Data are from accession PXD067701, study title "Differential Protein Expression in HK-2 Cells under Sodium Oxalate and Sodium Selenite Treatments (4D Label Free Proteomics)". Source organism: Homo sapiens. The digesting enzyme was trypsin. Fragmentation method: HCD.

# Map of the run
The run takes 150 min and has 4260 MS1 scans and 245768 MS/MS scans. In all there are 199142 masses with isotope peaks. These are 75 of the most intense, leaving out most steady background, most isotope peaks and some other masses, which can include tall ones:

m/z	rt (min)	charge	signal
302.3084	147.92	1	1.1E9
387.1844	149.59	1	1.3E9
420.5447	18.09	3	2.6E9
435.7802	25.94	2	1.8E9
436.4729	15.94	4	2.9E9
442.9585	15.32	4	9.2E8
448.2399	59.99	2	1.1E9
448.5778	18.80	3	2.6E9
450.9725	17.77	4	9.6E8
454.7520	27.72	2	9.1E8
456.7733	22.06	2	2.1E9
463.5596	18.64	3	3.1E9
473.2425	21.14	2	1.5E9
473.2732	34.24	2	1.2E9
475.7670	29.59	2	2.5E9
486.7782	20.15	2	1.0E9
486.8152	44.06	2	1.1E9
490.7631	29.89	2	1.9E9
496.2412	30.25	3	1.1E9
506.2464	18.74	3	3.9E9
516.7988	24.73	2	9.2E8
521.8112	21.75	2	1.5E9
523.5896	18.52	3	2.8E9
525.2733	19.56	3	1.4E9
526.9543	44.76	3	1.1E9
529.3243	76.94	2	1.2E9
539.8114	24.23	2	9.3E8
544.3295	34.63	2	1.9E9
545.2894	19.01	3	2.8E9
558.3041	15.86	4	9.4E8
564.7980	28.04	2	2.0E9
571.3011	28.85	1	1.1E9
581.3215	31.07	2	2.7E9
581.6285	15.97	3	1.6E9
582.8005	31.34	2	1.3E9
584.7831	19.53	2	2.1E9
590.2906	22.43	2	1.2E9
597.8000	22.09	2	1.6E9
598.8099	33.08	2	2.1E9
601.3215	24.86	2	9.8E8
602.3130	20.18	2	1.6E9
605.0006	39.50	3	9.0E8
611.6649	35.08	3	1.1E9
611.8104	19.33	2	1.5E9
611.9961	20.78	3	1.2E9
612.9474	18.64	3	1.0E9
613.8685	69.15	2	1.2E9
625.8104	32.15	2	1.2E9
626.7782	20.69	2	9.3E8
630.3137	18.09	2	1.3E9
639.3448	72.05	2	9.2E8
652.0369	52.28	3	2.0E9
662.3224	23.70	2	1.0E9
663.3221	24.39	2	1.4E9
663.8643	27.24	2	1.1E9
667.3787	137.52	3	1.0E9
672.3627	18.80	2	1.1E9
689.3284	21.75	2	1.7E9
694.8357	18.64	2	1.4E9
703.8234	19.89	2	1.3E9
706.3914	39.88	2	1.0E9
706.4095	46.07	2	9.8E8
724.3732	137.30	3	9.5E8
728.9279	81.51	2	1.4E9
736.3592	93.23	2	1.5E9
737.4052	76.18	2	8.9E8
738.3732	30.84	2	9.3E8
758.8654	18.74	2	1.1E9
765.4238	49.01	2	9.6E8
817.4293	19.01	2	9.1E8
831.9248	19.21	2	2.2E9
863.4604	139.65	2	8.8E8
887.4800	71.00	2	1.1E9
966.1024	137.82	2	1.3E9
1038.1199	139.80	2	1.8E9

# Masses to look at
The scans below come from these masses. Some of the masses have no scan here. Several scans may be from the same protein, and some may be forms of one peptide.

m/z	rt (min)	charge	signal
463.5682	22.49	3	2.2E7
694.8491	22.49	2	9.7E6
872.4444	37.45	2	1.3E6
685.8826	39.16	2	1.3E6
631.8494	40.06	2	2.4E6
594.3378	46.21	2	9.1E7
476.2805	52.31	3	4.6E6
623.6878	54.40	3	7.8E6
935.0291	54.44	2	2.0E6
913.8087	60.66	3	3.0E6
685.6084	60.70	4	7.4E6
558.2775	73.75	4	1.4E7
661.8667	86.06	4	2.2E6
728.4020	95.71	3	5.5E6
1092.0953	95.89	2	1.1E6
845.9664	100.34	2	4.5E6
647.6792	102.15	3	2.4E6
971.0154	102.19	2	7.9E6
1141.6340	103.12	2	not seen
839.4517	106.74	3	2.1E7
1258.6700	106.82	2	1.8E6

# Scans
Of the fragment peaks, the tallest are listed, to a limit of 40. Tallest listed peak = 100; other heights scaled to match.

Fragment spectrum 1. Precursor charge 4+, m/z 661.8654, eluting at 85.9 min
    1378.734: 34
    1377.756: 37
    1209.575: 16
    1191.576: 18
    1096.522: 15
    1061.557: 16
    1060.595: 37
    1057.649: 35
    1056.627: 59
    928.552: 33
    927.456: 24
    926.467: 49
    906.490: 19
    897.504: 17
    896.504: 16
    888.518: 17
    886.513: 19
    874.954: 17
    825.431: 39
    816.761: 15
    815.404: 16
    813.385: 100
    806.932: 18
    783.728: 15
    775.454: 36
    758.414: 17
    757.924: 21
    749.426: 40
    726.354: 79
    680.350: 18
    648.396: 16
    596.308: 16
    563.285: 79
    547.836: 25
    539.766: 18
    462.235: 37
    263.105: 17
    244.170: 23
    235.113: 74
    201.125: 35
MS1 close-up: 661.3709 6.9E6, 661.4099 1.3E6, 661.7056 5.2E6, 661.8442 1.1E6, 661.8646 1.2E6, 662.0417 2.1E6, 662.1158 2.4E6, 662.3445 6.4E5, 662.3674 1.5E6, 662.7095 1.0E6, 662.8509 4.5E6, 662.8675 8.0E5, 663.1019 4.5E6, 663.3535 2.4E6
Assigned peaks:
648.396 y(6)
749.426 y(7) +T
896.504 y(8) +F
825.431 b(15)²⁺
874.954 b(16)²⁺ +V
897.504 y(8) 13C
Proposed sequence: KQLDSTIGIHPVC(cam)AEVFTTLSVTK
Match probability: 60%
Alternatives: something unlisted (confidence 40%)
Protein: Thioredoxin reductase 1, cytoplasmic (TXNRD1, Q16881), if the peptide is right

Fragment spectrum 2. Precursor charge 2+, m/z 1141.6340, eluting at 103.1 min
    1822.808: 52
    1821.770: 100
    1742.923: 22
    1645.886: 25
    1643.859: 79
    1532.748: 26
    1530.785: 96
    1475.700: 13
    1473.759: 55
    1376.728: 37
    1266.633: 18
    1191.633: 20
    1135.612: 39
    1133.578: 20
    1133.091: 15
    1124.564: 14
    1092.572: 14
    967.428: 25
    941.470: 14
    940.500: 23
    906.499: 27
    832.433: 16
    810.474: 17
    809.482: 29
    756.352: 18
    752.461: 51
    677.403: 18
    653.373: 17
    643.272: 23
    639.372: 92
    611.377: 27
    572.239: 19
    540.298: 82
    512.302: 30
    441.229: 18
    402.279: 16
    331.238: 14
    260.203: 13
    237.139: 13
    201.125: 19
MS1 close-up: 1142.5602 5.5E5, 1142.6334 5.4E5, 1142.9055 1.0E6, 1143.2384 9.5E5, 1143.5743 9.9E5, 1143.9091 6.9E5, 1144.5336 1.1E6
Assigned peaks:
331.238 y(3) +ALK
402.279 y(4) +A
677.403 y(7) +GFA
906.499 y(9) +TQ
1191.633 y(12) +GEV
1473.759 y(15) +PNA
1530.785 y(16) +G
1643.859 y(17) +L
1742.923 y(18) +V
940.500 y(19)²⁺ +H
540.298 b(5)
639.372 b(6) +V
809.482 b(8) +LG
1376.728 b(14)
1133.091 p-NH3²⁺
Proposed sequence: VVGFHVLGPNAGEVTQGFAAALK
Match probability: 90%
Protein: Thioredoxin reductase 1, cytoplasmic (TXNRD1, Q16881)

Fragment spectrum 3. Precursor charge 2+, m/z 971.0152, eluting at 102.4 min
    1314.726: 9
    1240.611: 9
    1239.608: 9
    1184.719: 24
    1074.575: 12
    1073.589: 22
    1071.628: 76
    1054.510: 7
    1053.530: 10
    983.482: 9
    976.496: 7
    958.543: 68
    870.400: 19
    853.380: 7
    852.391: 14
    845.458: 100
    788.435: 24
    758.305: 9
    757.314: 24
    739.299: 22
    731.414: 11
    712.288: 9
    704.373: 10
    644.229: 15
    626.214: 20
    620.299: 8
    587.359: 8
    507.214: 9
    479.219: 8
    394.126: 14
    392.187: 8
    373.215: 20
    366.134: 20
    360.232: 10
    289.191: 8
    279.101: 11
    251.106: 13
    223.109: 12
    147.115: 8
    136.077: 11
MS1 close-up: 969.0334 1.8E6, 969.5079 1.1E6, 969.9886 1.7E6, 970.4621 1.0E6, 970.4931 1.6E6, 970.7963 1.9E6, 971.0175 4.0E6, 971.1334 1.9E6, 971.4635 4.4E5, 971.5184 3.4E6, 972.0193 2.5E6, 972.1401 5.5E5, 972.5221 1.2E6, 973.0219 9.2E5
Assigned peaks:
147.115 y(1) +K
289.191 y(3) +AA
360.232 y(4) +A
587.359 y(7) +GGL
731.414 y(9) +GS
788.435 y(10) +G
845.458 y(11) +G
958.543 y(12) +I
1071.628 y(13) +I
1184.719 y(14) +I
251.106 b(2) +SY
366.134 b(3) +D
644.229 b(5) +YD
757.314 b(6) +L
870.400 b(7) +I
983.482 b(8) +I
626.214 b(5)-H2O
739.299 b(6)-H2O
852.391 b(7)-H2O
223.109 a(2)
279.101 int YD
392.187 int YDL
394.126 int DYD
507.214 int DYDL
136.077 imm. Y
Proposed sequence: SYDYDLIIIGGGSGGLAAAK
Match probability: 99%
Protein: Thioredoxin reductase 1, cytoplasmic (TXNRD1, Q16881)

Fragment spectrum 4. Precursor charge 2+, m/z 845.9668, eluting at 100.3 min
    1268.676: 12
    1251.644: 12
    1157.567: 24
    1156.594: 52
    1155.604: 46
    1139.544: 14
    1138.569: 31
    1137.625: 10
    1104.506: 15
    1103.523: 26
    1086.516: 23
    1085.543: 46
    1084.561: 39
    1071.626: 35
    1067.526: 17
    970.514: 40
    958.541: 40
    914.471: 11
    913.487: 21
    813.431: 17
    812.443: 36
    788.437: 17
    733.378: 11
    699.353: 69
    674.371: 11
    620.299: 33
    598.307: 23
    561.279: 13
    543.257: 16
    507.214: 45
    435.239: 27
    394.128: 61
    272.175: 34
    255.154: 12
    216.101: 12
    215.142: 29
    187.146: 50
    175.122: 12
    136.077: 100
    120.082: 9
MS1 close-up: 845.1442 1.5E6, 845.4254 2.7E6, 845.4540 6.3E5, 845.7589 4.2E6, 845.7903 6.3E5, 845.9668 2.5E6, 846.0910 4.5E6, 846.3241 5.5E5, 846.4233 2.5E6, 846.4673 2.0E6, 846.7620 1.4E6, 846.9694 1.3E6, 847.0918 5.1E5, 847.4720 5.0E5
Relative to scan 3, this peptide measures about 250.10 Da lighter. The peaks in common include scan 3's y(10), y(12) and y(13). Shifted by that mass: scan 3's b(5) to 394.128 (b(3) here), b(6) to 507.214 (b(4) here), b(7) to 620.299 (b(5) here), b(8) to 733.378 (b(6) here).
Assigned peaks:
788.437 y(10)
958.541 y(12) +IG
1071.626 y(13) +I
394.128 b(3) +DYD
507.214 b(4) +L
620.299 b(5) +I
733.378 b(6) +I
136.077 imm. Y
Proposed sequence: DYDLIIIGGGSGGLAAAK
Match probability: 90%
Protein: Thioredoxin reductase 1, cytoplasmic (TXNRD1, Q16881)

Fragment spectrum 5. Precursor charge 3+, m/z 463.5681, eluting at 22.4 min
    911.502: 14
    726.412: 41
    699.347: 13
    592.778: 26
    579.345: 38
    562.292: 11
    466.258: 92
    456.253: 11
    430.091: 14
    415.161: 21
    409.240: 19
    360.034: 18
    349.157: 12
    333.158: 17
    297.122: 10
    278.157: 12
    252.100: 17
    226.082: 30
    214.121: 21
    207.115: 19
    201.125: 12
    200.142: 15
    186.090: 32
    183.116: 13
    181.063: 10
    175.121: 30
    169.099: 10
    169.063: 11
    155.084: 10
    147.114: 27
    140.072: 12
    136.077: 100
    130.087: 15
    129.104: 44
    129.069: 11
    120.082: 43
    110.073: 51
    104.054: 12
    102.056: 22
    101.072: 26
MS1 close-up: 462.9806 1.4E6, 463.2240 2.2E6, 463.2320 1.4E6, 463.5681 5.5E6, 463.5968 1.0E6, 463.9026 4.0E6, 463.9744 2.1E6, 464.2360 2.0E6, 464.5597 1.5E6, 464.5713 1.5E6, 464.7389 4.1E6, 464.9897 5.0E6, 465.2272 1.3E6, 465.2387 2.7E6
Assigned peaks:
175.121 y(1) +R
409.240 y(3) +PH
466.258 y(4) +G
579.345 y(5) +I
726.412 y(6) +F
911.502 y(8) +GQ
456.253 y(8)²⁺
226.082 b(2)-H2O
297.122 b(3)-H2O
102.056 a(1)
155.084 int GP
186.090 int NA
333.158 int GQF
349.157 int NAY
101.072 imm. Q
110.073 imm. H
120.082 imm. F
136.077 imm. Y
Proposed sequence: ENAYGQFIGPHR
Match probability: 90%
Protein: Thioredoxin reductase 1, cytoplasmic (TXNRD1, Q16881)

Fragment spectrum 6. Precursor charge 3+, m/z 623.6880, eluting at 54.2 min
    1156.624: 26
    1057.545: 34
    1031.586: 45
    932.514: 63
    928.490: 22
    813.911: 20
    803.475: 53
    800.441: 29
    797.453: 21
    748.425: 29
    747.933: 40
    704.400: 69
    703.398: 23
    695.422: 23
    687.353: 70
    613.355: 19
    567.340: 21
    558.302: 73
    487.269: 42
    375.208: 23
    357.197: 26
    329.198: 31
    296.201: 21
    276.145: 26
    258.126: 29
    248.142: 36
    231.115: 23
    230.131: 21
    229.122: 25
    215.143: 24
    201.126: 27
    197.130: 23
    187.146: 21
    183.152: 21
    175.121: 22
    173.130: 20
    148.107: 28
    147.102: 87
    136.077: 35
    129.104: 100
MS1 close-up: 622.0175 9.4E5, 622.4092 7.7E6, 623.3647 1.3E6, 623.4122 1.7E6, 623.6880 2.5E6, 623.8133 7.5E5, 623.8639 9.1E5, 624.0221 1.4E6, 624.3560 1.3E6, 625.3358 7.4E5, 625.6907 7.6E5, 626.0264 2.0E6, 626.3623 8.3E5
Assigned peaks:
175.121 y(1) +R
329.198 y(3) +PG
487.269 y(5) +GT
558.302 y(6) +A
687.353 y(7) +E
800.441 y(8) +I
928.490 y(9) +Q
1057.545 y(10) +E
1156.624 y(11) +V
747.933 y(14)²⁺ +PIK
797.453 y(15)²⁺ +V
375.208 b(3) +QFV
258.126 b(2)-H2O
357.197 b(3)-H2O
567.340 b(5)-H2O
695.422 b(6)-H2O
248.142 a(2)
Proposed sequence: QFVPIKVEQIEAGTPGR
Match probability: 99%
Protein: Thioredoxin reductase 1, cytoplasmic (TXNRD1, Q16881)

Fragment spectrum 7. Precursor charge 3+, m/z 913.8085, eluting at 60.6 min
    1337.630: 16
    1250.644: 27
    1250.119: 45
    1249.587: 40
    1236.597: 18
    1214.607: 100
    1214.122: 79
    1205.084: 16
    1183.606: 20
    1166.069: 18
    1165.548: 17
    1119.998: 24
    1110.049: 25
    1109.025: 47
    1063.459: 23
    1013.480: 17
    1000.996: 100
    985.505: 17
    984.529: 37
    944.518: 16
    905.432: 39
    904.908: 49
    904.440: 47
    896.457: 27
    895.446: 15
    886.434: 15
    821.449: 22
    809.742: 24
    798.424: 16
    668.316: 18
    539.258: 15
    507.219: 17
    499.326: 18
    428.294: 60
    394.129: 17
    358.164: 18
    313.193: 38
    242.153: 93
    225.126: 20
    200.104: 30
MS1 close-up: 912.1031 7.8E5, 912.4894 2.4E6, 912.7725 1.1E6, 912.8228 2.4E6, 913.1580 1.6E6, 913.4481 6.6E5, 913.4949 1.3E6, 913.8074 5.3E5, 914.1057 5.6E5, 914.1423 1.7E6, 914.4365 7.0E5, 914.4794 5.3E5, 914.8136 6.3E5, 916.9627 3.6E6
Assigned peaks:
821.449 y(7)
984.529 y(8) +Y
1236.597 y(10) +HD
1337.630 y(11) +T
1000.996 y(17)²⁺
1109.025 y(19)²⁺ +SE
1214.122 y(21)²⁺ +PL
809.742 y(21)³⁺
242.153 b(2) +LQ
313.193 b(3) +A
1205.084 y(21)-H2O²⁺
225.126 b(2)-NH3
Proposed sequence: LQAPLSEPTLSQHTHDYPYSLVSR
Match probability: 90%
Protein: Transmembrane protein 214 (TMEM214, Q6NUQ4)

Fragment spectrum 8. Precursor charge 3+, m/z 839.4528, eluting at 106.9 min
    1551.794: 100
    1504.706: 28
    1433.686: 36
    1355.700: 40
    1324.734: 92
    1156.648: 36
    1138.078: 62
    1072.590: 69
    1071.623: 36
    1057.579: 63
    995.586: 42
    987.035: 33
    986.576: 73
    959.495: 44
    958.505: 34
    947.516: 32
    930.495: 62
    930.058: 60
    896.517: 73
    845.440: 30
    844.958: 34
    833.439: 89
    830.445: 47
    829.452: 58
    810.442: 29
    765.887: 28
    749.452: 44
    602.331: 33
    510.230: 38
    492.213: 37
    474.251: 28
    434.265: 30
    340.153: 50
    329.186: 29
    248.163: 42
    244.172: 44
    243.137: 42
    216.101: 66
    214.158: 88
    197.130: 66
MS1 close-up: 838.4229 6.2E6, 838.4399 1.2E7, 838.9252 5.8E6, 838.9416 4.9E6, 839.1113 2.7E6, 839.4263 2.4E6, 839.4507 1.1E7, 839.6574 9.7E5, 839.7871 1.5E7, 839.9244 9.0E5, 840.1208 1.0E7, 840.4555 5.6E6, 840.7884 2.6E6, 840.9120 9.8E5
Assigned peaks:
248.163 y(2) +TK
434.265 y(4) +SV
749.452 y(7) +TTL
896.517 y(8) +F
995.586 y(9) +V
1355.700 y(12) +C(cam)AE
340.153 b(3)-NH3
810.442 b(8)-H2O
474.251 b(9)-H2O²⁺
214.158 a(2)
329.186 a(3)
833.439 p-H2O³⁺
Proposed sequence: QLDSTIGIHPVC(cam)AEVFTTLSVTK
Match probability: 90%
Protein: Thioredoxin reductase 1, cytoplasmic (TXNRD1, Q16881)

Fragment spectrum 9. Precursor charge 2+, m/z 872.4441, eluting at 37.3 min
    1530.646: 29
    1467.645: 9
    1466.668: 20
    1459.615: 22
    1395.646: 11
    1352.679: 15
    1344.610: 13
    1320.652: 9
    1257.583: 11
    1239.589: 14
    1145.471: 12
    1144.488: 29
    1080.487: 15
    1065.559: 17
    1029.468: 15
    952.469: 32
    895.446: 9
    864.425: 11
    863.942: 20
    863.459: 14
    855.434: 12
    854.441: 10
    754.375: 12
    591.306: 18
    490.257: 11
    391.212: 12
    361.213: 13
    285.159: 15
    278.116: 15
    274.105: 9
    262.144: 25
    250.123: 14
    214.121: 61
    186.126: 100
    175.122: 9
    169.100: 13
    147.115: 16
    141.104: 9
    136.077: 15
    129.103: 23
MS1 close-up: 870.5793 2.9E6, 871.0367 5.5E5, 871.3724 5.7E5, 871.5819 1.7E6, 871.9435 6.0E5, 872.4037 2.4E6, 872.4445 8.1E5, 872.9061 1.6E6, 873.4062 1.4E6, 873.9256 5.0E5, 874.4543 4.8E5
Assigned peaks:
175.122 y(1) +R
895.446 y(7)
952.469 y(8) +G
1065.559 y(9) +I
136.077 imm. Y
Proposed sequence: EAVQNHIGSLNWGYR
Match probability: 75%
Alternatives: something unlisted (confidence 25%)
Protein: Thioredoxin reductase 1, cytoplasmic (TXNRD1, Q16881), if the peptide is right

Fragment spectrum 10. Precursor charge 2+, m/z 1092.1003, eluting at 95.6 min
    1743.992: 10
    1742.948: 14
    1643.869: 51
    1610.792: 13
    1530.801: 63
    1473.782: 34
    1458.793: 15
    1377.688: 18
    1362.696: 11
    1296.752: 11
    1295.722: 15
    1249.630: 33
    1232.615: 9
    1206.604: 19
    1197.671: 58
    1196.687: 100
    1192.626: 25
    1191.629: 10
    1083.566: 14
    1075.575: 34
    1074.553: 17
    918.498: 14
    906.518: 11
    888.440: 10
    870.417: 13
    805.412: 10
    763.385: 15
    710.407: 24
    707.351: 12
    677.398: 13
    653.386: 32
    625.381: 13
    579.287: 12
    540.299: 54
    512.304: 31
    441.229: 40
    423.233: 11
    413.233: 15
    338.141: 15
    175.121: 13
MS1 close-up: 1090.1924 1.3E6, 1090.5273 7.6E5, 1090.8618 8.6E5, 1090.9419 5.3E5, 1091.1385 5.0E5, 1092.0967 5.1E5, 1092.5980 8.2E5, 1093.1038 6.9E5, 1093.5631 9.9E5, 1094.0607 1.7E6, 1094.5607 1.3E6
Relative to scan 2, this peptide measures about 99.07 Da lighter. Recurring here: scan 2's y(7), y(9), y(12), y(15), y(16), y(17) and y(18). Moved by the same mass: scan 2's b(5) to 441.229 (b(4) here), b(6) to 540.299 (b(5) here), b(8) to 710.407 (b(7) here).
Assigned peaks:
677.398 y(7)
906.518 y(9) +TQ
1191.629 y(12) +GEV
1473.782 y(15) +PNA
1530.801 y(16) +G
1643.869 y(17) +L
1742.948 y(18) +V
441.229 b(4)
540.299 b(5) +V
653.386 b(6) +L
710.407 b(7) +G
413.233 a(4)
512.304 a(5)
1083.566 p-NH3²⁺
Proposed sequence: VGFHVLGPNAGEVTQGFAAALK
Match probability: 90%
Protein: Thioredoxin reductase 1, cytoplasmic (TXNRD1, Q16881)

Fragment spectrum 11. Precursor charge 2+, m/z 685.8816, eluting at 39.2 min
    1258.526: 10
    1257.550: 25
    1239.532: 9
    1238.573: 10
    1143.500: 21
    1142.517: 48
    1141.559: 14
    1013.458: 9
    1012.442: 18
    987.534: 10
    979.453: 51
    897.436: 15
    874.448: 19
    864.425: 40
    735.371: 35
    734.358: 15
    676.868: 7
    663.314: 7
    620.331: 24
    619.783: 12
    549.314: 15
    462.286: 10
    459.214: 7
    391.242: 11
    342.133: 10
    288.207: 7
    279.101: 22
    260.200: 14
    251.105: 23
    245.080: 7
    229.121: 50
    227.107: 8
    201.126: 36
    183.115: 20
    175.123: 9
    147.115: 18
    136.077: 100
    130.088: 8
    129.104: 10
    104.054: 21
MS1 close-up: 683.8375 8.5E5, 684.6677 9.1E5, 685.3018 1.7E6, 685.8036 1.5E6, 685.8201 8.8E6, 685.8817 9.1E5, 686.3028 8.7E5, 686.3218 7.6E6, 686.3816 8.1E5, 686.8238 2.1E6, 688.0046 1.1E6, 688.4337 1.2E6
Assigned peaks:
874.448 y(8)
987.534 y(9) +L
676.868 p-H2O²⁺
Proposed sequence: QAALLGQALQDSR
Match probability: 50%
Alternatives: KTTSRFTLSSSR (confidence 15%); something unlisted (confidence 35%)
More than one peptide fits the precursor and some of the fragments.
Protein: Thioredoxin reductase 1, cytoplasmic (TXNRD1, Q16881), if the peptide is right

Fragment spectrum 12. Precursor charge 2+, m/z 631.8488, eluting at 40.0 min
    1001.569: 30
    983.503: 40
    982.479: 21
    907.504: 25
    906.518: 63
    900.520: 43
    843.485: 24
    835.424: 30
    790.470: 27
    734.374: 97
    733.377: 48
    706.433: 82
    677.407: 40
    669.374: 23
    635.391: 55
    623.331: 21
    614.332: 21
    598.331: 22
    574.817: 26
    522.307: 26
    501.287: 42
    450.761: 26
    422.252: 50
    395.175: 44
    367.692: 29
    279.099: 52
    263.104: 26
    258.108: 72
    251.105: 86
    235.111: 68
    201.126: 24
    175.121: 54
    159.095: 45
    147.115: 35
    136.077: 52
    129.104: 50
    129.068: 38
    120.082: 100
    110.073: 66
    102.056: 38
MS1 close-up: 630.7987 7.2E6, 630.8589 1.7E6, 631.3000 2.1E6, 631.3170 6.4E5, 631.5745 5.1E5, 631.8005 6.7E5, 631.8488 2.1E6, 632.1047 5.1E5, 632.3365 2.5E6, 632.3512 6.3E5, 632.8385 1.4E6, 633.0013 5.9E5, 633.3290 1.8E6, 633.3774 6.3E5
Assigned peaks:
147.115 y(1) +K
677.407 y(7)
906.518 y(9) +TQ
129.068 b(2) +AG
129.104 y(1)-H2O
623.331 p-NH3²⁺
102.056 imm. E
120.082 imm. F
Proposed sequence: AGEVTQGFAAALK
Match probability: 90%
Protein: Thioredoxin reductase 1, cytoplasmic (TXNRD1, Q16881)

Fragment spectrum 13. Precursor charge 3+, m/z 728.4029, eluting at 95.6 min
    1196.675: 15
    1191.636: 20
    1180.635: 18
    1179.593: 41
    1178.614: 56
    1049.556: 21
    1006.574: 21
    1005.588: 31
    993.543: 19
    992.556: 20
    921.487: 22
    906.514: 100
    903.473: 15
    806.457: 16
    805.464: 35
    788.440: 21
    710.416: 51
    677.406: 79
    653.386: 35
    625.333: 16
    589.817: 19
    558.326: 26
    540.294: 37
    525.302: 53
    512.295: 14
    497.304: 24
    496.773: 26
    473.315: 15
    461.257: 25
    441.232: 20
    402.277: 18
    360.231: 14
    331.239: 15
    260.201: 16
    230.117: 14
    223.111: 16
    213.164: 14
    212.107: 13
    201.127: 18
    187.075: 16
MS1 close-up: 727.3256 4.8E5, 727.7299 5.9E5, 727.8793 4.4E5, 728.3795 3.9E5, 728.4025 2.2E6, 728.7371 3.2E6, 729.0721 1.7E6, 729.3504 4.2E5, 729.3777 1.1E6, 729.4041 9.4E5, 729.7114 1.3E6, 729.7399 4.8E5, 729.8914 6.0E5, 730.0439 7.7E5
The same neutral mass as scan 10, at another charge and at about the same time. The peaks in common include that scan's b(4), b(5), b(6), b(7), y(7), y(9) and y(12).
Assigned peaks:
260.201 y(2) +LK
331.239 y(3) +A
402.277 y(4) +A
473.315 y(5) +A
677.406 y(7) +GF
805.464 y(8) +Q
906.514 y(9) +T
1005.588 y(10) +V
1191.636 y(12) +GE
441.232 b(4)
540.294 b(5) +V
653.386 b(6) +L
710.416 b(7) +G
461.257 b(9)²⁺ +PN
992.556 b(10) +A
496.773 b(10)²⁺
1049.556 b(11) +G
1178.614 b(12) +E
589.817 b(12)²⁺
788.440 y(8)-NH3
187.075 int GE
201.127 int VT
212.107 int PN
213.164 int VL
230.117 int TQ
Proposed sequence: VGFHVLGPNAGEVTQGFAAALK
Match probability: 99%
Protein: Thioredoxin reductase 1, cytoplasmic (TXNRD1, Q16881)

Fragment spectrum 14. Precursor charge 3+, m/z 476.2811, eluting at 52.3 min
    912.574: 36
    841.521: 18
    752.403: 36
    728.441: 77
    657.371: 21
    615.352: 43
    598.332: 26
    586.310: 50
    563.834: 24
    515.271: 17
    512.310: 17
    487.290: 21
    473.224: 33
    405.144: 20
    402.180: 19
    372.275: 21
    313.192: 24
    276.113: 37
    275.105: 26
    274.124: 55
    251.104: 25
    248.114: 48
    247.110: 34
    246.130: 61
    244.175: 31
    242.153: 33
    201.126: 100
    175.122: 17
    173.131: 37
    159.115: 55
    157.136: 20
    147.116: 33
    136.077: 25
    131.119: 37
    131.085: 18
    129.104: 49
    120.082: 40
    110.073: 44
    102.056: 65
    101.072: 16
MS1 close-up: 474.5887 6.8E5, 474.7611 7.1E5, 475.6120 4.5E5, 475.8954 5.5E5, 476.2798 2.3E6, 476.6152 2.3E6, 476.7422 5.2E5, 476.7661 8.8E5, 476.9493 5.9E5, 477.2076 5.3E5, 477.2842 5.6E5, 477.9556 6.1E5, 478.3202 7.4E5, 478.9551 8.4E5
Assigned peaks:
147.116 y(1) +K
487.290 y(4) +DKP
615.352 y(5) +Q
728.441 y(6) +L
841.521 y(7) +I
657.371 y(11)²⁺
274.124 b(2) +IC(cam)
515.271 b(4) +IQ
586.310 b(5) +A
129.104 y(1)-H2O
598.332 y(5)-NH3
246.130 a(2)
313.192 int IQA
473.224 int C(cam)IQA
101.072 imm. Q
Proposed sequence: IC(cam)IQAILQDKPK
Match probability: 99%
Protein: Transmembrane protein 214 (TMEM214, Q6NUQ4)

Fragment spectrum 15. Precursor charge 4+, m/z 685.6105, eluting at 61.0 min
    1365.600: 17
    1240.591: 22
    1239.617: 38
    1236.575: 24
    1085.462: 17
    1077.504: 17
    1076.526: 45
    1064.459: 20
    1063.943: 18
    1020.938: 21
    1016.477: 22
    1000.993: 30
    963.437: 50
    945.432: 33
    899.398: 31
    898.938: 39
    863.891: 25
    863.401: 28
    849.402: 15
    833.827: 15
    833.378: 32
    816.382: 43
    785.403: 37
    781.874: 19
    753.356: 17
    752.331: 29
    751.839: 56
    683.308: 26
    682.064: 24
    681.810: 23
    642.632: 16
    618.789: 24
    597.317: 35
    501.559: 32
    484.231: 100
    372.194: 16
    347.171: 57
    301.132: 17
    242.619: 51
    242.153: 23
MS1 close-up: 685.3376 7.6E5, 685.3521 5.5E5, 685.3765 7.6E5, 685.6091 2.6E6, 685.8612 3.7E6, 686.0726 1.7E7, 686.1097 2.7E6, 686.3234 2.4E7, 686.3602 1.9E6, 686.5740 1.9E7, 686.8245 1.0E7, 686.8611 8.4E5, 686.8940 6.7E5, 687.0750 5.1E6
Assigned peaks:
1000.993 y(17)²⁺
242.153 b(2) +LQ
1239.617 b(22)²⁺
1240.591 y(22)-H2O²⁺
Proposed sequence: LQAPLSEPTLSQHTHDYPYSLVSR
Match probability: 60%
Alternatives: something unlisted (confidence 40%)
Protein: Transmembrane protein 214 (TMEM214, Q6NUQ4), if the peptide is right

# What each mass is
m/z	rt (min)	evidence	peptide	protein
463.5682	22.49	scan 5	ENAYGQFIGPHR	TXNRD1
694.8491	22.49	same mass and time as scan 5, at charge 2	ENAYGQFIGPHR	TXNRD1
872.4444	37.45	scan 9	EAVQNHIGSLNWGYR (uncertain)	TXNRD1, if the peptide is right
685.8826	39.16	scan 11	QAALLGQALQDSR (uncertain)	TXNRD1, if the peptide is right
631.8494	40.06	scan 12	AGEVTQGFAAALK	TXNRD1
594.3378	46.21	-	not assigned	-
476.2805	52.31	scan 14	IC(cam)IQAILQDKPK	TMEM214
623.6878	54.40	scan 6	QFVPIKVEQIEAGTPGR	TXNRD1
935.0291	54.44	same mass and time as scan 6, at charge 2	QFVPIKVEQIEAGTPGR	TXNRD1
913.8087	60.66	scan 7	LQAPLSEPTLSQHTHDYPYSLVSR	TMEM214
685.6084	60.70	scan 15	LQAPLSEPTLSQHTHDYPYSLVSR (uncertain)	TMEM214, if the peptide is right
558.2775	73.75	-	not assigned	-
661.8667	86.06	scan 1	KQLDSTIGIHPVC(cam)AEVFTTLSVTK (uncertain)	TXNRD1, if the peptide is right
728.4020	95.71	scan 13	VGFHVLGPNAGEVTQGFAAALK	TXNRD1
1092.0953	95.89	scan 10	VGFHVLGPNAGEVTQGFAAALK	TXNRD1
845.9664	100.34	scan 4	DYDLIIIGGGSGGLAAAK	TXNRD1
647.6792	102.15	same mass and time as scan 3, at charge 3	SYDYDLIIIGGGSGGLAAAK	TXNRD1
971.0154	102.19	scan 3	SYDYDLIIIGGGSGGLAAAK	TXNRD1
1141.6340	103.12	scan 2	VVGFHVLGPNAGEVTQGFAAALK	TXNRD1
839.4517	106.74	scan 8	QLDSTIGIHPVC(cam)AEVFTTLSVTK	TXNRD1
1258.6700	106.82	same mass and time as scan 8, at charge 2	QLDSTIGIHPVC(cam)AEVFTTLSVTK	TXNRD1

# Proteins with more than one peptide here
- Scans 2, 3, 4, 5, 6, 8, 10, 12 and 13: 8 peptides of Thioredoxin reductase 1, cytoplasmic (TXNRD1, Q16881). These scans cover residues 160-179, 278-289, 400-416, 585-607 and 614-636 of its 649 residues. Scans 1, 9 and 11 may belong here too.
- Scans 7 and 14: 2 peptides of Transmembrane protein 214 (TMEM214, Q6NUQ4). These scans cover residues 153-176 and 221-232 of its 689 residues. Scan 15 may belong here too.